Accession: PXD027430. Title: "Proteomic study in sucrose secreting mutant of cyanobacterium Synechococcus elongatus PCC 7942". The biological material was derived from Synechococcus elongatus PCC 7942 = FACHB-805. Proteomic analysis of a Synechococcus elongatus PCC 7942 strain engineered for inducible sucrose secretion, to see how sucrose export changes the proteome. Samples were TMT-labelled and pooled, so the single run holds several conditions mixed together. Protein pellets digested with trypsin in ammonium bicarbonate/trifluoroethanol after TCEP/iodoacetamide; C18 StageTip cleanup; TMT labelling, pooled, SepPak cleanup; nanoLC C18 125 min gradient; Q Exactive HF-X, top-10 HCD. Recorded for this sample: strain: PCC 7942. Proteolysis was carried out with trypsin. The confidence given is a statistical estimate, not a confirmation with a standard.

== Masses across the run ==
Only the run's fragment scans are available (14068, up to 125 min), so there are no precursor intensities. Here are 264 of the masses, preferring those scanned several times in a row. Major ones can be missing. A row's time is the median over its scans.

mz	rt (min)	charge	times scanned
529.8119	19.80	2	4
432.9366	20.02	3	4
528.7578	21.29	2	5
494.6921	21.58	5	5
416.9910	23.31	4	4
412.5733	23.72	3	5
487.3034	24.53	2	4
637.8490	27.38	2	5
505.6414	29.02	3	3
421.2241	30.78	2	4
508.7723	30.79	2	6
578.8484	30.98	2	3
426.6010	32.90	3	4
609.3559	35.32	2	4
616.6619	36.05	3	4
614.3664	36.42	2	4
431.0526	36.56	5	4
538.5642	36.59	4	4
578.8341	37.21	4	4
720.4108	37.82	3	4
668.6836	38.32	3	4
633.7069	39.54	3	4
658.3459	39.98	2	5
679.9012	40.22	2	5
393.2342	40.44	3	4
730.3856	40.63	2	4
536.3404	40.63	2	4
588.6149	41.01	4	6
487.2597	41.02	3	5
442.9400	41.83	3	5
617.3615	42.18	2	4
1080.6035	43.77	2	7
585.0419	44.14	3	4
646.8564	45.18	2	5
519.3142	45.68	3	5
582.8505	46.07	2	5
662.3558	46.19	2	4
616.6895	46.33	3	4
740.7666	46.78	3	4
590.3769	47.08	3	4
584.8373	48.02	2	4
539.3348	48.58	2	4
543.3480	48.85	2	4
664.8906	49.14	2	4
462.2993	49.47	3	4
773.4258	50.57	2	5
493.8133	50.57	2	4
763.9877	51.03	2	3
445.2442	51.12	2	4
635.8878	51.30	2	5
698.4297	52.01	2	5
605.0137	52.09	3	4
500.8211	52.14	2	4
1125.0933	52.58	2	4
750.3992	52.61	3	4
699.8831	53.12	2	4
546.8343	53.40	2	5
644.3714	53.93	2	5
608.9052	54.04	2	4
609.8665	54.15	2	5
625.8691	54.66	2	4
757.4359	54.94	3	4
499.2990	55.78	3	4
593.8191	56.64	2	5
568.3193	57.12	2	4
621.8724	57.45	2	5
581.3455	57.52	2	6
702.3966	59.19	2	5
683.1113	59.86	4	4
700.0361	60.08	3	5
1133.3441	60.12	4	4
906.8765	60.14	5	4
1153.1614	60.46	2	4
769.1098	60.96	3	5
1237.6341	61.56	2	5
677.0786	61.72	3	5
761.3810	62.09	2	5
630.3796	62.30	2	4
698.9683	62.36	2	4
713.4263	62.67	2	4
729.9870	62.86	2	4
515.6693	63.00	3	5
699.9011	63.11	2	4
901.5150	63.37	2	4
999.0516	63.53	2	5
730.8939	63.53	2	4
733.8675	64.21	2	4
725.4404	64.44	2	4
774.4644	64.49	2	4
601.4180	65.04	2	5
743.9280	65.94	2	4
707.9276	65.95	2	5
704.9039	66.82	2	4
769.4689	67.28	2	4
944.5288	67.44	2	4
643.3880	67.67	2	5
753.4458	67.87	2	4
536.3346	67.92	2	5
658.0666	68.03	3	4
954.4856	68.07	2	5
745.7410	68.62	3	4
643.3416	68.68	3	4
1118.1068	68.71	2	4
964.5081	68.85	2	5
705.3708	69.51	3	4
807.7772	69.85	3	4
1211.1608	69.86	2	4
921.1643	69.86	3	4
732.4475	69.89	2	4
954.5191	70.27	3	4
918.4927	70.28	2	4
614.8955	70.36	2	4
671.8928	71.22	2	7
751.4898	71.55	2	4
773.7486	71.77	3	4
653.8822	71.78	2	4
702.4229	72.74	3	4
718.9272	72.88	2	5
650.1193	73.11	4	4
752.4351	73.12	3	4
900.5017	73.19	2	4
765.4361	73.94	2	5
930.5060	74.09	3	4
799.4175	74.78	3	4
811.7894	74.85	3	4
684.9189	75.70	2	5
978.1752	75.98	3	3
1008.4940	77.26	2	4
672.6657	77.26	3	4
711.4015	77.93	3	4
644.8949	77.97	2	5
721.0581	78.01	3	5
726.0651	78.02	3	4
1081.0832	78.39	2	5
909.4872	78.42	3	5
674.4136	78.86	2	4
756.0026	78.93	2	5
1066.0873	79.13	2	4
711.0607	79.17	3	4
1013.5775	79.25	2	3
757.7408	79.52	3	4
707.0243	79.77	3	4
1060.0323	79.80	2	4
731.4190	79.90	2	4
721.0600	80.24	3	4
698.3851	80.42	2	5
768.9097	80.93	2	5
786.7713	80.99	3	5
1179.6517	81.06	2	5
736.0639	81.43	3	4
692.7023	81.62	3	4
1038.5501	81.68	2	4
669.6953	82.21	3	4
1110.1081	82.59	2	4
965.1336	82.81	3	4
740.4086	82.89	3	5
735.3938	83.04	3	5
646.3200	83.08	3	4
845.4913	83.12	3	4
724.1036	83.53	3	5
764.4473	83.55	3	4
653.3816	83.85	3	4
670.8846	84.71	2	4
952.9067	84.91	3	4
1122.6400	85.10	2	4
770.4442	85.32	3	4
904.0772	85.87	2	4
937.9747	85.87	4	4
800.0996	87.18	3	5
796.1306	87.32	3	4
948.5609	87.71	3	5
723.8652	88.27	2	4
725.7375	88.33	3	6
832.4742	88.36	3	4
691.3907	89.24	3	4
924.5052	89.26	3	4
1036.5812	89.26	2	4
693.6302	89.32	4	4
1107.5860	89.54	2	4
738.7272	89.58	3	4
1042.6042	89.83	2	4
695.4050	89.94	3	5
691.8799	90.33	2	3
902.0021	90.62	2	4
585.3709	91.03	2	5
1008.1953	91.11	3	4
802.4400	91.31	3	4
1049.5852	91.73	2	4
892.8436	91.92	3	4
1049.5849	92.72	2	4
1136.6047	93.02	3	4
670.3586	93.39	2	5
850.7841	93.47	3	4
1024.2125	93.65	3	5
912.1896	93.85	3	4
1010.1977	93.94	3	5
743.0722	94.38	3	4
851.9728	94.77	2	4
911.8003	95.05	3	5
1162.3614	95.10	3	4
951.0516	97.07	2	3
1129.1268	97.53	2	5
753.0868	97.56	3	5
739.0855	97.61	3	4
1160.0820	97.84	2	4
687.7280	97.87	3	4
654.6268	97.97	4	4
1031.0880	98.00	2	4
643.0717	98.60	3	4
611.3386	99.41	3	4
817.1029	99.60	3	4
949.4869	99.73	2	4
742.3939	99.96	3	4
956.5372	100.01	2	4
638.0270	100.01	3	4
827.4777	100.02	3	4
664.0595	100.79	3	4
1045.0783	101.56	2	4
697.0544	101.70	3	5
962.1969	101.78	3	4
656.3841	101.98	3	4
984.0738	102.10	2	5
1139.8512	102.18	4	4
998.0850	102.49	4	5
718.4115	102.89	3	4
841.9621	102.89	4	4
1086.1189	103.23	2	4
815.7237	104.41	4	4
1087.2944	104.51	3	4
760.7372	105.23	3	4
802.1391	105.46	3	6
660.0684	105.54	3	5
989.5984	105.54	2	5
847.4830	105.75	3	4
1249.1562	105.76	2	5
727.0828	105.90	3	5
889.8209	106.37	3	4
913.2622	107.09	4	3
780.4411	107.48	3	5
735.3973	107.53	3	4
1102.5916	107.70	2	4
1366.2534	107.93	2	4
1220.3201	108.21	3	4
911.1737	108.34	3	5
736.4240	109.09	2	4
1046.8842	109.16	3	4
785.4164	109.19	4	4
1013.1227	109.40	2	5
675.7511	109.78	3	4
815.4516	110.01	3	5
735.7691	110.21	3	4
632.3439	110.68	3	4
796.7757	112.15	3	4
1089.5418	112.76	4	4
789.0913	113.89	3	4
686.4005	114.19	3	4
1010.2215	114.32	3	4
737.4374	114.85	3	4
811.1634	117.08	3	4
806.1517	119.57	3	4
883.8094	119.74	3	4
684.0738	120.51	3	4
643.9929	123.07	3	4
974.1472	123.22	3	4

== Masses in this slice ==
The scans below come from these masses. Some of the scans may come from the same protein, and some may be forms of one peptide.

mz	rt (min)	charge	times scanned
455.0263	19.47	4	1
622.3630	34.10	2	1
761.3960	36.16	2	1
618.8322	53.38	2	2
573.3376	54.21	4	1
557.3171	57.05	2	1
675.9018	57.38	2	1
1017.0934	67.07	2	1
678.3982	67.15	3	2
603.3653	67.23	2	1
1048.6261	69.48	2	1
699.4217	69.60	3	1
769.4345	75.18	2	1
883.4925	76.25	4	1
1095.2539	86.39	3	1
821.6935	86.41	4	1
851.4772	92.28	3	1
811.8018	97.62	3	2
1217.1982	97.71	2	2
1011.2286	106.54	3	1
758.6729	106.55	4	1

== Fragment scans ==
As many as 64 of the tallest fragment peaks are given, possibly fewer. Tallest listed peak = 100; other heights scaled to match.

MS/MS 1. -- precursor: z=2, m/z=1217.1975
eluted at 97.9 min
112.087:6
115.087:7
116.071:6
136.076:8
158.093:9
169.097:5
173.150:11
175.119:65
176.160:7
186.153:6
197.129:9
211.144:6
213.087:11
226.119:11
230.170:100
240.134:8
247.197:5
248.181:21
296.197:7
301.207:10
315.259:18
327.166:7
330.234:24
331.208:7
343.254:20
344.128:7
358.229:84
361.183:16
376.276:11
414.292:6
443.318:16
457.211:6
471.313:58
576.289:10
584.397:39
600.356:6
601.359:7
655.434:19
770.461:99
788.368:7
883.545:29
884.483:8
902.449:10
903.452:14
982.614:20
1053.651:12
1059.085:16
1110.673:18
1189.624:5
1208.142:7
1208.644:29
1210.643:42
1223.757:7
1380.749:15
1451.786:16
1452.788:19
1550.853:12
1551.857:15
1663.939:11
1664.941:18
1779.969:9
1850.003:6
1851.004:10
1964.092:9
Fragment ions: 175.119 -> y1 +R | 361.183 -> y3 +AD | 884.483 -> y8 | 1210.643 -> y12 | 1380.749 -> y14 +GI | 1451.786 -> y15 +A | 1550.853 -> y16 +V | 1663.939 -> y17 +I | 1850.003 -> y19 +AD | 358.229 -> b1 +(tmt)-Q | 471.313 -> b2 +I | 584.397 -> b3 +L | 655.434 -> b4 +A | 770.461 -> b5 +D | 883.545 -> b6 +I | 982.614 -> b7 +V | 1053.651 -> b8 +A | 1110.673 -> b9 +G | 1223.757 -> b10 +I | 158.093 -> y1-NH3 | 330.234 -> a1 | 443.318 -> a2 | 169.097 -> int(PA) | 197.129 -> int(PV) | 211.144 -> int(IP) | 240.134 -> int(PAA) | 296.197 -> int(PVV) | 327.166 -> int(PAAS) | 112.087 -> immonium R-NH3 | 230.170 -> cleaved tag | 1452.788 -> y15 M+1 | 1551.857 -> y16 M+1 | 1664.941 -> y17 M+1 | 1851.004 -> y19 M+1
Likeliest peptide: (tmt)-QILADIVAGIPAASPVVVEADR (confidence 0.99)
Protein: UDP-N-acetylmuramoyl-L-alanyl-D-glutamate--2,6-diaminopimelate ligase (murE, Q31N55)

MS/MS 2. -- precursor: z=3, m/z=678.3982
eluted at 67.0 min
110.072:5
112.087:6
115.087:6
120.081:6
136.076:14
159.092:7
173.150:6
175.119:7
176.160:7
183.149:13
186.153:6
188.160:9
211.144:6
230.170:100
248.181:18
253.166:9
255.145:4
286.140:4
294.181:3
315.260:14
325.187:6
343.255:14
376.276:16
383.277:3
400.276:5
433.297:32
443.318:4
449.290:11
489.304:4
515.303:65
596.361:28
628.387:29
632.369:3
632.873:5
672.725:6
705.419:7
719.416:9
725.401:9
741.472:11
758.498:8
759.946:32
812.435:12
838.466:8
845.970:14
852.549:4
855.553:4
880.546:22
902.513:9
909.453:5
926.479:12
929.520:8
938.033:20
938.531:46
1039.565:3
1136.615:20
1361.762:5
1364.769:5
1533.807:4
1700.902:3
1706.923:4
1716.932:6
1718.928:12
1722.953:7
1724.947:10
Fragment ions: 376.276 -> y1 +K(tmt) | 433.297 -> y2 +G | 596.361 -> y3 +Y | 725.401 -> y4 +E | 812.435 -> y5 +S | 926.479 -> y6 +N | 1039.565 -> y7 +L | 1136.615 -> y8 +P | 759.946 -> y11^2 +ILR | 845.970 -> y13^2 +GD | 343.255 -> b1 +(tmt)-L | 400.276 -> b2 +G | 515.303 -> b3 +D | 628.387 -> b4 +I | 741.472 -> b5 +L | 449.290 -> b6^2 +R | 719.416 -> b11^2 | 909.453 -> y6-NH3 | 880.546 -> b6-NH3 | 489.304 -> b7-NH3^2 | 315.260 -> a1 | 672.725 -> p-NH3^3 | 183.149 -> int(PL-CO) | 211.144 -> int(PL) | 286.140 -> int(GDI) | 325.187 -> int(PLN) | 383.277 -> int(ILR) | 112.087 -> immonium R-NH3 | 136.076 -> immonium Y | 230.170 -> cleaved tag
Likeliest peptide: (tmt)-LGDILRPLNSEYGK(tmt) (confidence 0.99)
Protein: Photosystem II reaction center protein H (psbH, Q31RR2)

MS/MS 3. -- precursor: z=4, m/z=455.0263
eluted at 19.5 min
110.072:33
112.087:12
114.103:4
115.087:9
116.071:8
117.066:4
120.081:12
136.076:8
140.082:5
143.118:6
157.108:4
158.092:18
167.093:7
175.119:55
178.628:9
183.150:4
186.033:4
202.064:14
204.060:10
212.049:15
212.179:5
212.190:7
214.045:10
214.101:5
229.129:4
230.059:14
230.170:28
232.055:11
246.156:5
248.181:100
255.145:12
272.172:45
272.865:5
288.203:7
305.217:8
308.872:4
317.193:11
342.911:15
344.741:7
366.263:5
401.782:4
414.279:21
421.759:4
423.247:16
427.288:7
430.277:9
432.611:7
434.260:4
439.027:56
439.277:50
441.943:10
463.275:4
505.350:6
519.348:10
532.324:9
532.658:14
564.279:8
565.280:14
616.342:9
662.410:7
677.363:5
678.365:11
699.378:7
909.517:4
Fragment ions: 175.119 -> y1 +R | 246.156 -> y2 +A | 317.193 -> y3 +A | 430.277 -> y4 +I | 616.342 -> y6 +GE | 344.741 -> b2^2 +(tmt)-TK(tmt) | 463.275 -> b8^3 | 157.108 -> y1-H2O | 158.092 -> y1-NH3 | 229.129 -> y2-NH3 | 699.378 -> y7-CH4SO | 909.517 -> y9-CH4SO | 414.279 -> b3-NH3^2 | 519.348 -> b5-NH3^2 | 439.027 -> p-CH4SO^4 | 112.087 -> immonium R-NH3 | 230.170 -> cleaved tag | 439.277 -> p-CH4SO^4 M+1
Likeliest peptide: (tmt)-TK(tmt)RPLM(ox)GEIAAR (confidence 0.99)
Protein: UDP-N-acetylmuramoyl-L-alanyl-D-glutamate--2,6-diaminopimelate ligase (murE, Q31N55)

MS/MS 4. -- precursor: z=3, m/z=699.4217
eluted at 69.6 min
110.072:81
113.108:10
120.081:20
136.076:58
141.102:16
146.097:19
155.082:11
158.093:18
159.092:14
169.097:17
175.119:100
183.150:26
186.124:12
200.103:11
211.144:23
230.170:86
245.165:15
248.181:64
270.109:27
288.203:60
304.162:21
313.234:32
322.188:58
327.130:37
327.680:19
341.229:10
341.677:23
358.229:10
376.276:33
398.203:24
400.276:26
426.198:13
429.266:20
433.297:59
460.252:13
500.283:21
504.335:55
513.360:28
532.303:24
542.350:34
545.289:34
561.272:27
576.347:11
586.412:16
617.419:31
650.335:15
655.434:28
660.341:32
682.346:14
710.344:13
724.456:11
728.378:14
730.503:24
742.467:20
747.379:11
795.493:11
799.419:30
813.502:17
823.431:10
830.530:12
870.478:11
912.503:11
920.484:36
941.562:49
Fragment ions: 376.276 -> y1 +K(tmt) | 433.297 -> y2 +G | 504.335 -> y3 +A | 617.419 -> y4 +L | 730.503 -> y5 +L | 358.229 -> b1 +(tmt)-Q | 429.266 -> b2 +A | 542.350 -> b3 +I | 655.434 -> b4 +L | 742.467 -> b5 +S | 813.502 -> b6 +A | 941.562 -> b7 +Q | 724.456 -> b5-H2O | 795.493 -> b6-H2O | 270.109 -> int(PGD) | 327.130 -> int(PGDG) | 426.198 -> int(PGDGV) | 230.170 -> cleaved tag
Likeliest peptide: (tmt)-QAILSAQPGDGVLLAGK(tmt) (confidence 0.99)
Protein: UDP-N-acetylmuramoyl-L-alanyl-D-glutamate--2,6-diaminopimelate ligase (murE, Q31N55)

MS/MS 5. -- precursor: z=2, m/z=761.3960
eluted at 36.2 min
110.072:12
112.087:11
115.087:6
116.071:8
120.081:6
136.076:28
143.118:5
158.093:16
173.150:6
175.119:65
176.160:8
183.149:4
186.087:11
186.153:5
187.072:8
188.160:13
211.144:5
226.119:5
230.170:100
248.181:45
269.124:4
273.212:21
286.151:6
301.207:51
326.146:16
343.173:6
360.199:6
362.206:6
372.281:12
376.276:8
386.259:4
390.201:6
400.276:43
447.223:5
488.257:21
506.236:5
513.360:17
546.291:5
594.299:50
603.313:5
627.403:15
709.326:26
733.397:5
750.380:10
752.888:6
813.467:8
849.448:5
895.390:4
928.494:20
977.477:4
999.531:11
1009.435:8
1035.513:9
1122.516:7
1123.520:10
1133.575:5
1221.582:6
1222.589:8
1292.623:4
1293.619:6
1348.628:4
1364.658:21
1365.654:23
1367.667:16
Fragment ions: 175.119 -> y1 +R | 360.199 -> y3 +GQ | 594.299 -> y5 +AY | 709.326 -> y6 +D | 895.390 -> y8 +AD | 1009.435 -> y9 +N | 1122.516 -> y10 +I | 1221.582 -> y11 +V | 301.207 -> b1 +(tmt)-A | 400.276 -> b2 +V | 513.360 -> b3 +I | 627.403 -> b4 +N | 813.467 -> b6 +AD | 928.494 -> b7 +D | 999.531 -> b8 +A | 158.093 -> y1-NH3 | 286.151 -> y2-NH3 | 343.173 -> y3-NH3 | 506.236 -> y4-NH3 | 273.212 -> a1 | 372.281 -> a2 | 752.888 -> p-NH3^2 | 186.087 -> int(NA) | 187.072 -> int(AD) | 112.087 -> immonium R-NH3 | 136.076 -> immonium Y | 230.170 -> cleaved tag | 1222.589 -> y11 M+1
Likeliest peptide: (tmt)-AVINADDAYGQR (confidence 0.99)
Protein: UDP-N-acetylmuramoyl-L-alanyl-D-glutamate--2,6-diaminopimelate ligase (murE, Q31N55)

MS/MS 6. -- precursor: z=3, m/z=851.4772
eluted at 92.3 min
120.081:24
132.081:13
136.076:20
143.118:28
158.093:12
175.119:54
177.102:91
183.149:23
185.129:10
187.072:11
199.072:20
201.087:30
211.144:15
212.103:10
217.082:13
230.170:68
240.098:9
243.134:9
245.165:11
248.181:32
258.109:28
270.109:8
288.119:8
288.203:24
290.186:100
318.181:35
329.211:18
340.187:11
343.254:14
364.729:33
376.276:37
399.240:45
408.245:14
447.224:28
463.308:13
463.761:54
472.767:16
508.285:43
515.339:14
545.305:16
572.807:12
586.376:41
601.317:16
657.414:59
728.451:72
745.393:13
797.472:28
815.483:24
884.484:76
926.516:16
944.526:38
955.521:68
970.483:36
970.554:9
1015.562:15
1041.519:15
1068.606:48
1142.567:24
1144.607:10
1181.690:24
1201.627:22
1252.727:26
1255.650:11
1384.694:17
Fragment ions: 175.119 -> y1 +R | 288.203 -> y2 +L | 545.305 -> y4 +QE | 884.484 -> y7 +PIE | 955.521 -> y8 +A | 1068.606 -> y9 +I | 1181.690 -> y10 +L | 1252.727 -> y11 +A | 343.254 -> b1 +(tmt)-I | 515.339 -> b3 +TA | 586.376 -> b4 +A | 657.414 -> b5 +A | 728.451 -> b6 +A | 815.483 -> b7 +S | 944.526 -> b8 +E | 1015.562 -> b9 +A | 1144.607 -> b10 +E | 1201.627 -> b11 +G | 158.093 -> y1-NH3 | 399.240 -> y3-H2O | 797.472 -> b7-H2O | 926.516 -> b8-H2O | 183.149 -> int(PI-CO) | 185.129 -> int(AL) | 187.072 -> int(EG) | 199.072 -> int(SE-H2O) | 201.087 -> int(EA) | 211.144 -> int(PI) | 217.082 -> int(SE) | 240.098 -> int(EQ-H2O) | 243.134 -> int(IE) | 258.109 -> int(EQ) | 270.109 -> int(ASE-H2O) | 288.119 -> int(ASE) | 340.187 -> int(PIE) | 230.170 -> cleaved tag
Likeliest peptide: (tmt)-ITAAAASEAEGVALIAPIEQELR (confidence 0.99)
Protein: CinA-like protein (Synpcc7942_0280, Q31RK7) (or a close relative)

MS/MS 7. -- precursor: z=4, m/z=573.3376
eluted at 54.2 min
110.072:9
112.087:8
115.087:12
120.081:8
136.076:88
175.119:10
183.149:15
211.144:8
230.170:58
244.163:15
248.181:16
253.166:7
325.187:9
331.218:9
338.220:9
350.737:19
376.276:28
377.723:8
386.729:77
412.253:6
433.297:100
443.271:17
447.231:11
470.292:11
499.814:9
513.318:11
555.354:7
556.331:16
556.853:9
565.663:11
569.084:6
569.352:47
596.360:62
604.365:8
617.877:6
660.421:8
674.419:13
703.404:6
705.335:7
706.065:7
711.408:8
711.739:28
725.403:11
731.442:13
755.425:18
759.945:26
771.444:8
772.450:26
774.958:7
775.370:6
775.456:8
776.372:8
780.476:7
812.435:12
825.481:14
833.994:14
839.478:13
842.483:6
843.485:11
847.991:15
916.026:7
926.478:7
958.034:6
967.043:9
Relative to scan 2, the neutral mass is about 257.15 Da heavier. The peaks in common include scan 2's y1, y2, y3, y4, y5, y6 and y11^2. Moved by the same mass, divided by the ion's charge: scan 2's b3 to 772.450 (b5 here), b11^2 to 847.991 (b13^2 here).
Fragment ions: 376.276 -> y1 +K(tmt) | 433.297 -> y2 +G | 596.360 -> y3 +Y | 725.403 -> y4 +E | 812.435 -> y5 +S | 926.478 -> y6 +N | 703.404 -> y10^2 | 759.945 -> y11^2 +I | 331.218 -> b1 +(tmt)-T | 244.163 -> b2^2 +R | 772.450 -> b5 +LGD | 386.729 -> b5^2 | 443.271 -> b6^2 +I | 499.814 -> b7^2 +L | 847.991 -> b13^2 | 565.663 -> b13^3 | 958.034 -> b15^2 +YG | 470.292 -> b2-NH3 | 755.425 -> b5-NH3 | 377.723 -> b5-H2O^2 | 569.352 -> b8-NH3^2 | 617.877 -> b9-NH3^2 | 674.419 -> b10-NH3^2 | 731.442 -> b11-NH3^2 | 774.958 -> b12-NH3^2 | 839.478 -> b13-NH3^2 | 569.084 -> p-NH3^4 | 183.149 -> int(PL-CO) | 211.144 -> int(PL) | 325.187 -> int(PLN) | 112.087 -> immonium R-NH3 | 136.076 -> immonium Y | 230.170 -> cleaved tag | 775.456 -> b12-NH3^2 M+1
Likeliest peptide: (tmt)-TRLGDILRPLNSEYGK(tmt) (confidence 0.99)
Protein: Photosystem II reaction center protein H (psbH, Q31RR2)
Likely co-fragmented peptide: (tmt)-TPLTEAVAAADSQGR [z=3] - 175.119 -> y1 | 447.231 -> y4 | 771.444 -> b5 | 775.370 -> y8 | 842.483 -> b6

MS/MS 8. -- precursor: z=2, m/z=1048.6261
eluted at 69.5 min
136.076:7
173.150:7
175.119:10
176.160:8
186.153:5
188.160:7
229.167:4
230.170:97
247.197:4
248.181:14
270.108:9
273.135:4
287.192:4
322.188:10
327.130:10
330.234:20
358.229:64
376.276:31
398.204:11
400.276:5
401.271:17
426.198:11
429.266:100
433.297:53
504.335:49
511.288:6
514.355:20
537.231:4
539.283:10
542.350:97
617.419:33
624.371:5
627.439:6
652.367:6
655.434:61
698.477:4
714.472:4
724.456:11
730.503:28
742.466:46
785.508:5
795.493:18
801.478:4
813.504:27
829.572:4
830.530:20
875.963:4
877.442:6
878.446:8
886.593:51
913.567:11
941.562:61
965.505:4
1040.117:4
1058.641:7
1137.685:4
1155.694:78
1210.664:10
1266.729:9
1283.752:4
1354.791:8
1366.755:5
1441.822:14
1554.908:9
The same neutral mass as scan 4, in a different charge state and at about the same time. The peaks in common include that scan's b5, b6, b7, y1, y2, y3, y4 and y5.
Fragment ions: 376.276 -> y1 +K(tmt) | 433.297 -> y2 +G | 504.335 -> y3 +A | 617.419 -> y4 +L | 730.503 -> y5 +L | 829.572 -> y6 +V | 886.593 -> y7 +G | 1058.641 -> y9 +GD | 1155.694 -> y10 +P | 1283.752 -> y11 +Q | 1354.791 -> y12 +A | 1441.822 -> y13 +S | 1554.908 -> y14 +L | 358.229 -> b1 +(tmt)-Q | 429.266 -> b2 +A | 542.350 -> b3 +I | 655.434 -> b4 +L | 742.466 -> b5 +S | 813.504 -> b6 +A | 941.562 -> b7 +Q | 1210.664 -> b10 +PGD | 1366.755 -> b12 +GV | 1137.685 -> y10-H2O | 1266.729 -> y11-NH3 | 724.456 -> b5-H2O | 795.493 -> b6-H2O | 330.234 -> a1 | 401.271 -> a2 | 514.355 -> a3 | 627.439 -> a4 | 714.472 -> a5 | 785.508 -> a6 | 913.567 -> a7 | 1040.117 -> p-NH3^2 | 270.108 -> int(PGD) | 327.130 -> int(PGDG) | 426.198 -> int(PGDGV) | 539.283 -> int(PGDGVL) | 230.170 -> cleaved tag
Likeliest peptide: (tmt)-QAILSAQPGDGVLLAGK(tmt) (confidence 0.99)
Protein: UDP-N-acetylmuramoyl-L-alanyl-D-glutamate--2,6-diaminopimelate ligase (murE, Q31N55)

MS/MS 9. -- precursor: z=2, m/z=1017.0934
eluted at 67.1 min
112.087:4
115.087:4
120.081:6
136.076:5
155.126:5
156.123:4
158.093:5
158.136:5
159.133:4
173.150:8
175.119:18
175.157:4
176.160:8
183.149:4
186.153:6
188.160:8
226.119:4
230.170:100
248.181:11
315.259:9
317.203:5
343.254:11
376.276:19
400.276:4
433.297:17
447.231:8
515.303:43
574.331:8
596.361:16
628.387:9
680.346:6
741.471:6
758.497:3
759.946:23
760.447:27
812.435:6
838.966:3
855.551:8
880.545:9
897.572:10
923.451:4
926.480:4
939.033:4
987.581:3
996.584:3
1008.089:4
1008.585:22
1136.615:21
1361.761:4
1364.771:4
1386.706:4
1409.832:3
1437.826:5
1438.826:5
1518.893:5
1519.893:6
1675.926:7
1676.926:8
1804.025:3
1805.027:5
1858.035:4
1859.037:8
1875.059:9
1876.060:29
The same neutral mass as scan 2, at another charge and at about the same time. The peaks in common include scan 2's b5, y1, y2, y3, y5, y6, y8 and y11^2.
Fragment ions: 376.276 -> y1 +K(tmt) | 433.297 -> y2 +G | 596.361 -> y3 +Y | 812.435 -> y5 +SE | 926.480 -> y6 +N | 1136.615 -> y8 +PL | 1518.893 -> y11 +ILR | 759.946 -> y11^2 | 343.254 -> b1 +(tmt)-L | 400.276 -> b2 +G | 515.303 -> b3 +D | 628.387 -> b4 +I | 741.471 -> b5 +L | 897.572 -> b6 +R | 1437.826 -> b11 | 880.545 -> b6-NH3 | 315.259 -> a1 | 1409.832 -> a11 | 1008.089 -> p-H2O^2 | 1008.585 -> p-NH3^2 | 112.087 -> immonium R-NH3 | 136.076 -> immonium Y | 230.170 -> cleaved tag | 760.447 -> y11^2 M+1 | 1438.826 -> b11 M+1 | 1519.893 -> y11 M+1
Likeliest peptide: (tmt)-LGDILRPLNSEYGK(tmt) (confidence 0.99)
Protein: Photosystem II reaction center protein H (psbH, Q31RR2)

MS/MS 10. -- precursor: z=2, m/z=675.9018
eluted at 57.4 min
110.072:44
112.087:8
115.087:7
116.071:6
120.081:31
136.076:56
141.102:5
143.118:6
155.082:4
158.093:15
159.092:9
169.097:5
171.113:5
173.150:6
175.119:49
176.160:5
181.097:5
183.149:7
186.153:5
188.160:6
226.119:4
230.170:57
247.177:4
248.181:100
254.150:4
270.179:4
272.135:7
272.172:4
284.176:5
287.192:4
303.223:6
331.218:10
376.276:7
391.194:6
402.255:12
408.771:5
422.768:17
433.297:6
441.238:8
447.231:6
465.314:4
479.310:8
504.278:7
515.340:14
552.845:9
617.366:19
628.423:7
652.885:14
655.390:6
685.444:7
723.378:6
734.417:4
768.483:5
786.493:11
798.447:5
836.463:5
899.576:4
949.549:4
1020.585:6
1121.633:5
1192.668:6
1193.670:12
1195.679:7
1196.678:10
Fragment ions: 175.119 -> y1 +R | 723.378 -> y6 | 836.463 -> y7 +L | 949.549 -> y8 +L | 1020.585 -> y9 +A | 331.218 -> b1 +(tmt)-T | 402.255 -> b2 +A | 515.340 -> b3 +L | 628.423 -> b4 +L | 685.444 -> b5 +G | 786.493 -> b6 +T | 899.576 -> b7 +L | 158.093 -> y1-NH3 | 272.135 -> y2-NH3 | 768.483 -> b6-H2O | 303.223 -> a1 | 112.087 -> immonium R-NH3 | 136.076 -> immonium Y | 230.170 -> cleaved tag
Likeliest peptide: (tmt)-TALLGTLYNR (confidence 0.99)
Protein: UDP-N-acetylmuramoyl-L-alanyl-D-glutamate--2,6-diaminopimelate ligase (murE, Q31N55)

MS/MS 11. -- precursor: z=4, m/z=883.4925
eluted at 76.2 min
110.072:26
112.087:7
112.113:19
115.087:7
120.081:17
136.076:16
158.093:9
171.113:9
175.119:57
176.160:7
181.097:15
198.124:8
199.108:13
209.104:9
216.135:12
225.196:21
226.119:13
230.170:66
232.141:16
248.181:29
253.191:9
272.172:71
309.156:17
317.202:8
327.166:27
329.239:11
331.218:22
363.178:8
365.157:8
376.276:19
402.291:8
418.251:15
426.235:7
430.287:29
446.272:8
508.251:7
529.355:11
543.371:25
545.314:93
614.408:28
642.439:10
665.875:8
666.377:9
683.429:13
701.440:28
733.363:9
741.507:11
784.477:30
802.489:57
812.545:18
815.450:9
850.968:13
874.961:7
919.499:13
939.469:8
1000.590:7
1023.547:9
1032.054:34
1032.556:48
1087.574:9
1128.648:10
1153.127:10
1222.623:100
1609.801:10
Fragment ions: 175.119 -> y1 +R | 331.218 -> y2 +R | 418.251 -> y3 +S | 665.875 -> y12^2 | 815.450 -> y15^2 +ALD | 850.968 -> y16^2 +A | 919.499 -> y17^2 +H | 1032.054 -> y19^2 +PQ | 317.202 -> b1 +(tmt)-S | 430.287 -> b2 +L | 543.371 -> b3 +L | 614.408 -> b4 +A | 701.440 -> b5 +S | 802.489 -> b6 +T | 1000.590 -> b8 +PT | 1128.648 -> b9 +Q | 158.093 -> y1-NH3 | 309.156 -> y5-NH3^2 | 1023.547 -> y19-NH3^2 | 1087.574 -> y20-NH3^2 | 683.429 -> b5-H2O | 784.477 -> b6-H2O | 402.291 -> a2 | 327.166 -> int(PTQ) | 363.178 -> int(PQH) | 426.235 -> int(PTQV) | 110.072 -> immonium H | 112.087 -> immonium R-NH3 | 230.170 -> cleaved tag | 666.377 -> y12^2 M+1 | 1032.556 -> y19^2 M+1
Likeliest peptide: (tmt)-SLLASTPTQVLQPQHAALDLAITGLQTDSRR (confidence 0.99)
Protein: UDP-N-acetylmuramoyl-L-alanyl-D-glutamate--2,6-diaminopimelate ligase (murE, Q31N55)
Likely co-fragmented peptide: (tmt)-VLSIVAAPPALQK(tmt) [z=2] - 376.276 -> y1 | 529.355 -> b3 | 642.439 -> b4 | 741.507 -> b5 | 812.545 -> b6

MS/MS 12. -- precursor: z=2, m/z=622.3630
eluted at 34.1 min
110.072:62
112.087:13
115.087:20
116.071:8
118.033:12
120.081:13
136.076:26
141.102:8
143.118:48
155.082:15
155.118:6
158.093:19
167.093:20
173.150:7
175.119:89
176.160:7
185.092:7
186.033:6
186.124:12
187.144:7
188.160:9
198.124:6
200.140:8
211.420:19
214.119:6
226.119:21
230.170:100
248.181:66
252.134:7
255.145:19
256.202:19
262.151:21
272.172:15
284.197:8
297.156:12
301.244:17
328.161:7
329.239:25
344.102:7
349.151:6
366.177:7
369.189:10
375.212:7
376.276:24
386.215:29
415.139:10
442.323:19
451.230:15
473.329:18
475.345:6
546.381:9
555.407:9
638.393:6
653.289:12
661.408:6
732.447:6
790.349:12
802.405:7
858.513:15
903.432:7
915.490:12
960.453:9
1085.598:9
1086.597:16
Fragment ions: 175.119 -> y1 +R | 272.172 -> y2 +P | 386.215 -> y3 +N | 802.405 -> y7 | 915.490 -> y8 +I | 329.239 -> b1 +(tmt)-V | 442.323 -> b2 +I | 555.407 -> b3 +I | 858.513 -> b6 +TSD | 158.093 -> y1-NH3 | 255.145 -> y2-NH3 | 369.189 -> y3-NH3 | 301.244 -> a1 | 112.087 -> immonium R-NH3 | 230.170 -> cleaved tag
Likeliest peptide: (tmt)-VIITSDNPR (confidence 0.99)
Protein: UDP-N-acetylmuramoyl-L-alanyl-D-glutamate--2,6-diaminopimelate ligase (murE, Q31N55)

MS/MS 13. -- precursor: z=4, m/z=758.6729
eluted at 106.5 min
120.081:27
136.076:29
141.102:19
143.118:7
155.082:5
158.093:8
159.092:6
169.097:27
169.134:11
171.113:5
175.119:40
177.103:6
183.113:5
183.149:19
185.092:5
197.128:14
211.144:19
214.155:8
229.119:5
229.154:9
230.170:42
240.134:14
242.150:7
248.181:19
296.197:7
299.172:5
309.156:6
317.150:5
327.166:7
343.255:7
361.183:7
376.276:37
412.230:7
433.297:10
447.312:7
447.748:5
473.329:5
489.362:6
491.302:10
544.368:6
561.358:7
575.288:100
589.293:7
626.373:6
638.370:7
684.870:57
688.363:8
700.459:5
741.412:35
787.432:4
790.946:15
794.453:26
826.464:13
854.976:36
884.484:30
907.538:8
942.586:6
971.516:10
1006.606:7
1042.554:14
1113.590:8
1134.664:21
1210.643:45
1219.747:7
Relative to scan 1, the neutral mass is about 598.28 Da heavier. Shared peaks include scan 1's y1, y3, y8 and y12.
Fragment ions: 175.119 -> y1 +R | 361.183 -> y3 +AD | 589.293 -> y5 +VE | 688.363 -> y6 +V | 787.432 -> y7 +V | 884.484 -> y8 +P | 971.516 -> y9 +S | 1042.554 -> y10 +A | 1113.590 -> y11 +A | 1210.643 -> y12 +P | 575.288 -> b3 +(tmt)-TED | 684.870 -> b10^2 | 741.412 -> b11^2 +I | 790.946 -> b12^2 +V | 826.464 -> b13^2 +A | 854.976 -> b14^2 +G | 158.093 -> y1-NH3 | 141.102 -> int(PA-CO) | 143.118 -> int(VA-CO) | 169.097 -> int(PA) | 169.134 -> int(PV-CO) | 171.113 -> int(VA) | 183.149 -> int(IP-CO) | 185.092 -> int(SP) | 197.128 -> int(PV) | 211.144 -> int(IP) | 214.155 -> int(QI-CO) | 229.119 -> int(DI) | 240.134 -> int(PAA) | 242.150 -> int(QI) | 296.197 -> int(PVV) | 327.166 -> int(PAAS) | 230.170 -> cleaved tag
Likeliest peptide: (tmt)-TEDPRQILADIVAGIPAASPVVVEADR (confidence 0.99)
Protein: UDP-N-acetylmuramoyl-L-alanyl-D-glutamate--2,6-diaminopimelate ligase (murE, Q31N55)

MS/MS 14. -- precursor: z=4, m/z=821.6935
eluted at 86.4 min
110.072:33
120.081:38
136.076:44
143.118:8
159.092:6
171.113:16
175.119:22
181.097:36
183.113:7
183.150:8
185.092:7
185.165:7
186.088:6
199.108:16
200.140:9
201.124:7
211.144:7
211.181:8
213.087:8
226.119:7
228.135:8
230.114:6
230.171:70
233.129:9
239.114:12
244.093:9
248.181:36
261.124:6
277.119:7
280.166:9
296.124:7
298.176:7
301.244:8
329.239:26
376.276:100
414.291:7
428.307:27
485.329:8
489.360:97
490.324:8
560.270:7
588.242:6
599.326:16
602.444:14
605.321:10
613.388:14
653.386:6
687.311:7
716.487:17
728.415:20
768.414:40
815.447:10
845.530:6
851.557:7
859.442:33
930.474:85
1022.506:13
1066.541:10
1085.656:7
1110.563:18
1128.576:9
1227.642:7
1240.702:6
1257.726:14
Fragment ions: 376.276 -> y1 +K(tmt) | 489.360 -> y2 +L | 602.444 -> y3 +L | 716.487 -> y4 +N | 845.530 -> y5 +E | 1257.726 -> y9 | 329.239 -> b1 +(tmt)-V | 428.307 -> b2 +V | 485.329 -> b3 +G | 613.388 -> b4 +Q | 728.415 -> b5 +D | 815.447 -> b6 +S | 930.474 -> b7 +D | 1128.576 -> b9 +PT | 1227.642 -> b10 +V | 1240.702 -> y9-NH3 | 1110.563 -> b9-H2O | 301.244 -> a1 | 171.113 -> int(PT-CO) | 181.097 -> int(PT-H2O) | 183.113 -> int(TV-H2O) | 185.092 -> int(DP-CO) | 186.088 -> int(GQ) | 199.108 -> int(PT) | 200.140 -> int(NL-CO) | 201.124 -> int(TV) | 213.087 -> int(DP) | 228.135 -> int(NL) | 239.114 -> int(HT) | 244.093 -> int(QD) | 280.166 -> int(PTV-H2O) | 298.176 -> int(PTV) | 110.072 -> immonium H | 136.076 -> immonium Y | 230.171 -> cleaved tag
Likeliest peptide: (tmt)-VVGQDSDPTVIVDYAHTPDSLENLLK(tmt) (confidence 0.99)
Protein: UDP-N-acetylmuramoyl-L-alanyl-D-glutamate--2,6-diaminopimelate ligase (murE, Q31N55)

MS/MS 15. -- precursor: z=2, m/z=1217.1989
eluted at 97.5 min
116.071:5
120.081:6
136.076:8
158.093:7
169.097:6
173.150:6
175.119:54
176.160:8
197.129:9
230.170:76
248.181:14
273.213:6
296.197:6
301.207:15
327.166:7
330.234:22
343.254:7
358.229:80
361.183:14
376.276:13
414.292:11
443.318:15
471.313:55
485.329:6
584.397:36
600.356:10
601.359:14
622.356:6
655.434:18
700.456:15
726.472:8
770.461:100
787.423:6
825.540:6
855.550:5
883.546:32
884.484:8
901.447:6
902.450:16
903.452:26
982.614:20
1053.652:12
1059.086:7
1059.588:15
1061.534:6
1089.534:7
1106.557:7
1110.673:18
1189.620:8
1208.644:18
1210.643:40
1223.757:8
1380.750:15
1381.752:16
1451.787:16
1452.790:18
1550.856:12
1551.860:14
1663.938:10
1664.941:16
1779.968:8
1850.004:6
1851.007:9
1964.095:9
Same precursor as scan 1 and at about the same time. Shared peaks include that scan's y3, y8, y12, y14, y15, y16, y17 and y19.
Fragment ions: 175.119 -> y1 +R | 361.183 -> y3 +AD | 884.484 -> y8 | 1210.643 -> y12 | 1380.750 -> y14 +GI | 1451.787 -> y15 +A | 1550.856 -> y16 +V | 1663.938 -> y17 +I | 1850.004 -> y19 +AD | 358.229 -> b1 +(tmt)-Q | 471.313 -> b2 +I | 584.397 -> b3 +L | 655.434 -> b4 +A | 770.461 -> b5 +D | 883.546 -> b6 +I | 982.614 -> b7 +V | 1053.652 -> b8 +A | 1110.673 -> b9 +G | 1223.757 -> b10 +I | 158.093 -> y1-NH3 | 330.234 -> a1 | 443.318 -> a2 | 855.550 -> a6 | 169.097 -> int(PA) | 197.129 -> int(PV) | 296.197 -> int(PVV) | 327.166 -> int(PAAS) | 230.170 -> cleaved tag | 1381.752 -> y14 M+1 | 1452.790 -> y15 M+1 | 1551.860 -> y16 M+1 | 1664.941 -> y17 M+1 | 1851.007 -> y19 M+1
Likeliest peptide: (tmt)-QILADIVAGIPAASPVVVEADR (confidence 0.99)
Protein: UDP-N-acetylmuramoyl-L-alanyl-D-glutamate--2,6-diaminopimelate ligase (murE, Q31N55)

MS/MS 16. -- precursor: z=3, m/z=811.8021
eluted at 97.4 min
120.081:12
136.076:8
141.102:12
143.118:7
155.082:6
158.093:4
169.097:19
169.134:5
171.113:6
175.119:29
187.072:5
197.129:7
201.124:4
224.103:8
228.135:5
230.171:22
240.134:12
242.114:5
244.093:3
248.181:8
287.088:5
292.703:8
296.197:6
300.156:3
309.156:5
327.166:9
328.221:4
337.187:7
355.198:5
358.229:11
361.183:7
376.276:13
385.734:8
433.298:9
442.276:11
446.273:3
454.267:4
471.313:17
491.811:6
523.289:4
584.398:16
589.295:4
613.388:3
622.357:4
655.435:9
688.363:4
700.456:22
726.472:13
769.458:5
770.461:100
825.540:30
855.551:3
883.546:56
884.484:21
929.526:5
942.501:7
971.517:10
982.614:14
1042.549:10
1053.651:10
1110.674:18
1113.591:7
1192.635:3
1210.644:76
The same neutral mass as scan 15, at another charge and at about the same time. The peaks in common include that scan's b6, b7, b8, b9, y1, y3, y8 and y12.
Fragment ions: 175.119 -> y1 +R | 361.183 -> y3 +AD | 589.295 -> y5 +VE | 688.363 -> y6 +V | 884.484 -> y8 +PV | 971.517 -> y9 +S | 1042.549 -> y10 +A | 1113.591 -> y11 +A | 1210.644 -> y12 +P | 358.229 -> b1 +(tmt)-Q | 471.313 -> b2 +I | 584.398 -> b3 +L | 655.435 -> b4 +A | 770.461 -> b5 +D | 883.546 -> b6 +I | 982.614 -> b7 +V | 1053.651 -> b8 +A | 1110.674 -> b9 +G | 158.093 -> y1-NH3 | 1192.635 -> y12-H2O | 855.551 -> a6 | 141.102 -> int(PA-CO) | 143.118 -> int(VA-CO) | 169.097 -> int(PA) | 169.134 -> int(PV-CO) | 171.113 -> int(VA) | 187.072 -> int(AD) | 197.129 -> int(PV) | 228.135 -> int(VAG) | 240.134 -> int(PAA) | 296.197 -> int(PVV) | 300.156 -> int(LAD) | 327.166 -> int(PAAS) | 355.198 -> int(ASPV) | 523.289 -> int(PAASPV) | 230.171 -> cleaved tag
Likeliest peptide: (tmt)-QILADIVAGIPAASPVVVEADR (confidence 0.99)
Protein: UDP-N-acetylmuramoyl-L-alanyl-D-glutamate--2,6-diaminopimelate ligase (murE, Q31N55)

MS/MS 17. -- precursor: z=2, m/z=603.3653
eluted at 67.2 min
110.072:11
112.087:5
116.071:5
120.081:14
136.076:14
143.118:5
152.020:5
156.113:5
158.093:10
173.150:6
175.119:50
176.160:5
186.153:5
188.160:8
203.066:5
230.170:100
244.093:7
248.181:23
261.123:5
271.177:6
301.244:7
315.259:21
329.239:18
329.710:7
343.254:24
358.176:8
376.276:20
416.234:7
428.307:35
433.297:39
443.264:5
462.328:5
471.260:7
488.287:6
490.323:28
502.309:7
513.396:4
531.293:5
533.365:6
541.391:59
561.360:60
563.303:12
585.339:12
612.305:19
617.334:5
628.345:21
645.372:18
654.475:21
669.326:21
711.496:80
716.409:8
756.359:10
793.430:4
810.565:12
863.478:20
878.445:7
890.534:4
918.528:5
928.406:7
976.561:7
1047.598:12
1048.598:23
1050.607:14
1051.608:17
Fragment ions: 175.119 -> y1 +R | 645.372 -> y5 | 716.409 -> y6 +A | 863.478 -> y7 +F | 343.254 -> b1 +(tmt)-L | 490.323 -> b2 +F | 561.360 -> b3 +A | 918.528 -> b6 +PPY | 158.093 -> y1-NH3 | 271.177 -> y2-NH3 | 531.293 -> y4-NH3 | 628.345 -> y5-NH3 | 315.259 -> a1 | 462.328 -> a2 | 533.365 -> a3 | 890.534 -> a6 | 358.176 -> int(PPY) | 471.260 -> int(PPYL) | 112.087 -> immonium R-NH3 | 120.081 -> immonium F | 136.076 -> immonium Y | 230.170 -> cleaved tag
Likeliest peptide: (tmt)-LFAPPYLR (confidence 0.99)
Protein: UDP-N-acetylmuramoyl-L-alanyl-D-glutamate--2,6-diaminopimelate ligase (murE, Q31N55)

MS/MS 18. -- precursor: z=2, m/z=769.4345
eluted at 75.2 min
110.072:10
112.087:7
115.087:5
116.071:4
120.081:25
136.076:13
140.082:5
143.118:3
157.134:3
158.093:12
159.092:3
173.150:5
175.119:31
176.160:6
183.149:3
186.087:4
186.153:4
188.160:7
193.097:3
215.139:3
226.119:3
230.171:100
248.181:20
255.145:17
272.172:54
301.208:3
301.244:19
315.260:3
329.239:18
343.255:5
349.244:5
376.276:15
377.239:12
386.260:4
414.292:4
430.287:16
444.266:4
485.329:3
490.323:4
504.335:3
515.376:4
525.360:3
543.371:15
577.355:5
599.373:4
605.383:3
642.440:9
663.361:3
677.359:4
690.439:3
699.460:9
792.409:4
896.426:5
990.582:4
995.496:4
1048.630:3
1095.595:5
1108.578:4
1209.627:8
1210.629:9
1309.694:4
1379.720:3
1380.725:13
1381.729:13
Fragment ions: 175.119 -> y1 +R | 272.172 -> y2 +P | 896.426 -> y8 | 995.496 -> y9 +V | 1108.578 -> y10 +L | 1209.627 -> y11 +T | 329.239 -> b1 +(tmt)-V | 430.287 -> b2 +T | 543.371 -> b3 +L | 642.440 -> b4 +V | 699.460 -> b5 +G | 990.582 -> b8 +FGS | 158.093 -> y1-NH3 | 255.145 -> y2-NH3 | 525.360 -> b3-H2O | 301.244 -> a1 | 515.376 -> a3 | 215.139 -> int(TL) | 112.087 -> immonium R-NH3 | 120.081 -> immonium F | 230.171 -> cleaved tag | 1210.629 -> y11 M+1
Likeliest peptide: (tmt)-VTLVGFGSFEPR (confidence 0.99)
Protein: Bacterial nucleoid protein Hbs (Synpcc7942_1108, Q31P81)

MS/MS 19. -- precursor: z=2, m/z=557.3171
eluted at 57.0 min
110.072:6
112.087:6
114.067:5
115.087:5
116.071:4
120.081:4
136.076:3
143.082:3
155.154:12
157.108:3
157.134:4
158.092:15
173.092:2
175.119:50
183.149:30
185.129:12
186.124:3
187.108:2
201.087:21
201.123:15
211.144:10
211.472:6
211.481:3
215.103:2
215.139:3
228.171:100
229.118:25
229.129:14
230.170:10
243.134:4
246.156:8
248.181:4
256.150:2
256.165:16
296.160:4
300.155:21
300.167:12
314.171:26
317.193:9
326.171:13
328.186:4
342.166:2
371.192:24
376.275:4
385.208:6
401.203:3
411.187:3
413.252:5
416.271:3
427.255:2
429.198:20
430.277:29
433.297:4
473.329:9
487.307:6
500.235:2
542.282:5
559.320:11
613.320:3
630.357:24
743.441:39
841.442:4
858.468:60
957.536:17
Compared with scan 3, the neutral mass is about 703.46 Da lighter. The peaks in common include that scan's y1, y2, y3 and y4.
Fragment ions: 175.119 -> y1 +R | 246.156 -> y2 +A | 317.193 -> y3 +A | 430.277 -> y4 +I | 559.320 -> y5 +E | 157.108 -> y1-H2O | 158.092 -> y1-NH3 | 229.129 -> y2-NH3 | 300.167 -> y3-NH3 | 413.252 -> y4-NH3 | 256.165 -> int(IAA) | 296.160 -> int(EIA-H2O) | 300.155 -> int(GEI) | 314.171 -> int(EIA) | 371.192 -> int(GEIA) | 385.208 -> int(EIAA) | 112.087 -> immonium R-NH3
Likeliest peptide: RPLMGEIAAR (confidence 0.90)
Protein: UDP-N-acetylmuramoyl-L-alanyl-D-glutamate--2,6-diaminopimelate ligase (murE, Q31N55)

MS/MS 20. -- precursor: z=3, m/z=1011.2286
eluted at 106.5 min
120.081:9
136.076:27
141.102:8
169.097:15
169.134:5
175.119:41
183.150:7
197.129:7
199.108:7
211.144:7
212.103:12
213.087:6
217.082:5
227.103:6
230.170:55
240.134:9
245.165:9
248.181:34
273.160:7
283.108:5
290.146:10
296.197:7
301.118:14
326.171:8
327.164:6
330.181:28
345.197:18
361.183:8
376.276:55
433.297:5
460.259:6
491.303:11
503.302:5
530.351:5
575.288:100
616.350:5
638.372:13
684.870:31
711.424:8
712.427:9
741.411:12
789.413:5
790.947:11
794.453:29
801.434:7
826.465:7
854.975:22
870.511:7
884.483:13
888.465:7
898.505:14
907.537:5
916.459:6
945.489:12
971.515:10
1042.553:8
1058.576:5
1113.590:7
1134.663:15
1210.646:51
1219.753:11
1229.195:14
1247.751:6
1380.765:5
Same neutral mass as scan 13, at another charge and at about the same time. The peaks in common include that scan's b14^2, y1, y3, y8, y9, y10, y11 and y12.
Fragment ions: 175.119 -> y1 +R | 290.146 -> y2 +D | 361.183 -> y3 +A | 884.483 -> y8 | 971.515 -> y9 +S | 1042.553 -> y10 +A | 1113.590 -> y11 +A | 1210.646 -> y12 +P | 1229.195 -> y24^2 | 460.259 -> b2 +(tmt)-TE | 575.288 -> b3 +D | 684.870 -> b10^2 | 741.411 -> b11^2 +I | 790.947 -> b12^2 +V | 826.465 -> b13^2 +A | 854.975 -> b14^2 +G | 240.134 -> int(PAA) | 296.197 -> int(PVV) | 327.164 -> int(PAAS) | 230.170 -> cleaved tag
Likeliest peptide: (tmt)-TEDPRQILADIVAGIPAASPVVVEADR (confidence 0.99)
Protein: UDP-N-acetylmuramoyl-L-alanyl-D-glutamate--2,6-diaminopimelate ligase (murE, Q31N55)

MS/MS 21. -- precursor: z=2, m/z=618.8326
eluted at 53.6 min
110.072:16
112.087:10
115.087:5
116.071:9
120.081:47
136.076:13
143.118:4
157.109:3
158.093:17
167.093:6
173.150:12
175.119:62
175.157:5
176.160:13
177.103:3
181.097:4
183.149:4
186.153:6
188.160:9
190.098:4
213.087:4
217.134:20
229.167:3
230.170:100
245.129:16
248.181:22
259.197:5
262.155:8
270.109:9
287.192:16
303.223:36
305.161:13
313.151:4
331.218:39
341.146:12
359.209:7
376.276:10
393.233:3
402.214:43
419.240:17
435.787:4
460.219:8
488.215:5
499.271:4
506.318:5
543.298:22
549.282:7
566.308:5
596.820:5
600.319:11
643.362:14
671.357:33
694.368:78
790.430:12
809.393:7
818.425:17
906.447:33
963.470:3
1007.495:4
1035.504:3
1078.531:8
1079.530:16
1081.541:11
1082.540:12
Fragment ions: 175.119 -> y1 +R | 419.240 -> y3 +PF | 566.308 -> y4 +F | 694.368 -> y6 +GA | 809.393 -> y7 +D | 906.447 -> y8 +P | 331.218 -> b1 +(tmt)-T | 543.298 -> b3 +PD | 600.319 -> b4 +G | 671.357 -> b5 +A | 818.425 -> b6 +F | 157.109 -> y1-H2O | 158.093 -> y1-NH3 | 305.161 -> y2-NH3 | 402.214 -> y3-NH3 | 549.282 -> y4-NH3 | 303.223 -> a1 | 643.362 -> a5 | 790.430 -> a6 | 213.087 -> int(PD) | 217.134 -> int(FP-CO) | 245.129 -> int(FP) | 270.109 -> int(PDG) | 341.146 -> int(PDGA) | 488.215 -> int(PDGAF) | 112.087 -> immonium R-NH3 | 120.081 -> immonium F | 230.170 -> cleaved tag
Likeliest peptide: (tmt)-TPDGAFPFR (confidence 0.99)
Protein: UDP-N-acetylmuramoyl-L-alanyl-D-glutamate--2,6-diaminopimelate ligase (murE, Q31N55)

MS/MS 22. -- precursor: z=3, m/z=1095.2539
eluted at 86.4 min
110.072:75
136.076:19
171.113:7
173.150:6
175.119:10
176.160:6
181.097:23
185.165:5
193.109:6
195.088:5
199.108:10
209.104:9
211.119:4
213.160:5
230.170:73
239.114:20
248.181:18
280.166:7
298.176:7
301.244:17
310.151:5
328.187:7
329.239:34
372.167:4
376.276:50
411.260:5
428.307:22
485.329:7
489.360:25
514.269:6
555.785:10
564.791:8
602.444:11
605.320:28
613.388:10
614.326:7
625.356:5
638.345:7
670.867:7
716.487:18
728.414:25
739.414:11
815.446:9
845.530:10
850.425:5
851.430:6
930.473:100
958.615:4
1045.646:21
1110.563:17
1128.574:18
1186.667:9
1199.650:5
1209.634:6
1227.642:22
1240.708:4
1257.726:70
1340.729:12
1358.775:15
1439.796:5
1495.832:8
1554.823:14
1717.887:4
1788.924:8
Same neutral mass as scan 14, at another charge and at about the same time. Shared peaks include scan 14's b9, b10, y1, y2, y3, y4, y5 and y9.
Fragment ions: 376.276 -> y1 +K(tmt) | 489.360 -> y2 +L | 602.444 -> y3 +L | 716.487 -> y4 +N | 845.530 -> y5 +E | 958.615 -> y6 +L | 1045.646 -> y7 +S | 1257.726 -> y9 +PD | 1358.775 -> y10 +T | 1495.832 -> y11 +H | 329.239 -> b1 +(tmt)-V | 428.307 -> b2 +V | 485.329 -> b3 +G | 613.388 -> b4 +Q | 728.414 -> b5 +D | 815.446 -> b6 +S | 930.473 -> b7 +D | 1128.574 -> b9 +PT | 1227.642 -> b10 +V | 1340.729 -> b11 +I | 1439.796 -> b12 +V | 1554.823 -> b13 +D | 1717.887 -> b14 +Y | 1788.924 -> b15 +A | 1240.708 -> y9-NH3 | 739.414 -> y11-H2O^2 | 1110.563 -> b9-H2O | 1209.634 -> b10-H2O | 301.244 -> a1 | 1199.650 -> a10 | 171.113 -> int(PT-CO) | 181.097 -> int(PT-H2O) | 185.165 -> int(VI-CO) | 199.108 -> int(PT) | 209.104 -> int(AH) | 211.119 -> int(HT-CO) | 213.160 -> int(VI) | 239.114 -> int(HT) | 280.166 -> int(PTV-H2O) | 298.176 -> int(PTV) | 310.151 -> int(AHT) | 328.187 -> int(IVD) | 372.167 -> int(YAH) | 411.260 -> int(PTVI) | 625.356 -> int(PTVIVD) | 110.072 -> immonium H | 136.076 -> immonium Y | 230.170 -> cleaved tag
Likeliest peptide: (tmt)-VVGQDSDPTVIVDYAHTPDSLENLLK(tmt) (confidence 0.99)
Protein: UDP-N-acetylmuramoyl-L-alanyl-D-glutamate--2,6-diaminopimelate ligase (murE, Q31N55)

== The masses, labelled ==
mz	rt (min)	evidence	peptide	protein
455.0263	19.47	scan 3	(tmt)-TK(tmt)RPLM(ox)GEIAAR	murE
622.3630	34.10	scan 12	(tmt)-VIITSDNPR	murE
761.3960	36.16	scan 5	(tmt)-AVINADDAYGQR	murE
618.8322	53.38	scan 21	(tmt)-TPDGAFPFR	murE
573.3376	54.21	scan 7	(tmt)-TRLGDILRPLNSEYGK(tmt)	psbH
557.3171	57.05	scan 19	RPLMGEIAAR	murE
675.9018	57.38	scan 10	(tmt)-TALLGTLYNR	murE
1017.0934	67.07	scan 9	(tmt)-LGDILRPLNSEYGK(tmt)	psbH
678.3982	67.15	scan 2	(tmt)-LGDILRPLNSEYGK(tmt)	psbH
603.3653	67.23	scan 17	(tmt)-LFAPPYLR	murE
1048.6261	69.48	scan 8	(tmt)-QAILSAQPGDGVLLAGK(tmt)	murE
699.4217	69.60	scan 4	(tmt)-QAILSAQPGDGVLLAGK(tmt)	murE
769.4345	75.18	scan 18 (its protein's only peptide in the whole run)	(tmt)-VTLVGFGSFEPR	Bacterial nucleoid protein Hbs (Q31P81) (rests on one peptide)
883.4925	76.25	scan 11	(tmt)-SLLASTPTQVLQPQHAALDLAITGLQTDSRR	murE
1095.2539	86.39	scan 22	(tmt)-VVGQDSDPTVIVDYAHTPDSLENLLK(tmt)	murE
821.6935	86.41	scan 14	(tmt)-VVGQDSDPTVIVDYAHTPDSLENLLK(tmt)	murE
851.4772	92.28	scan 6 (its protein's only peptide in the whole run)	(tmt)-ITAAAASEAEGVALIAPIEQELR	Synpcc7942_0280 (or a close relative) (rests on one peptide)
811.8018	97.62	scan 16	(tmt)-QILADIVAGIPAASPVVVEADR	murE
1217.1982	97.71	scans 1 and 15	(tmt)-QILADIVAGIPAASPVVVEADR	murE
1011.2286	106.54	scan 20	(tmt)-TEDPRQILADIVAGIPAASPVVVEADR	murE
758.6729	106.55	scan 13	(tmt)-TEDPRQILADIVAGIPAASPVVVEADR	murE

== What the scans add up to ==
- Scans 1, 3, 4, 5, 8, 10, 11, 12, 13, 14, 15, 16, 17, 19, 20, 21 and 22: 12 peptides of UDP-N-acetylmuramoyl-L-alanyl-D-glutamate--2,6-diaminopimelate ligase (murE, Q31N55). These scans cover residues 5-35, 141-150, 231-238, 241-252, 291-299, 345-370, 393-404, 409-444 and 450-466 of its 497 residues.
- Scans 2, 7 and 9: 2 peptides of Photosystem II reaction center protein H (psbH, Q31RR2). These scans cover residues 5-20 of its 67 residues.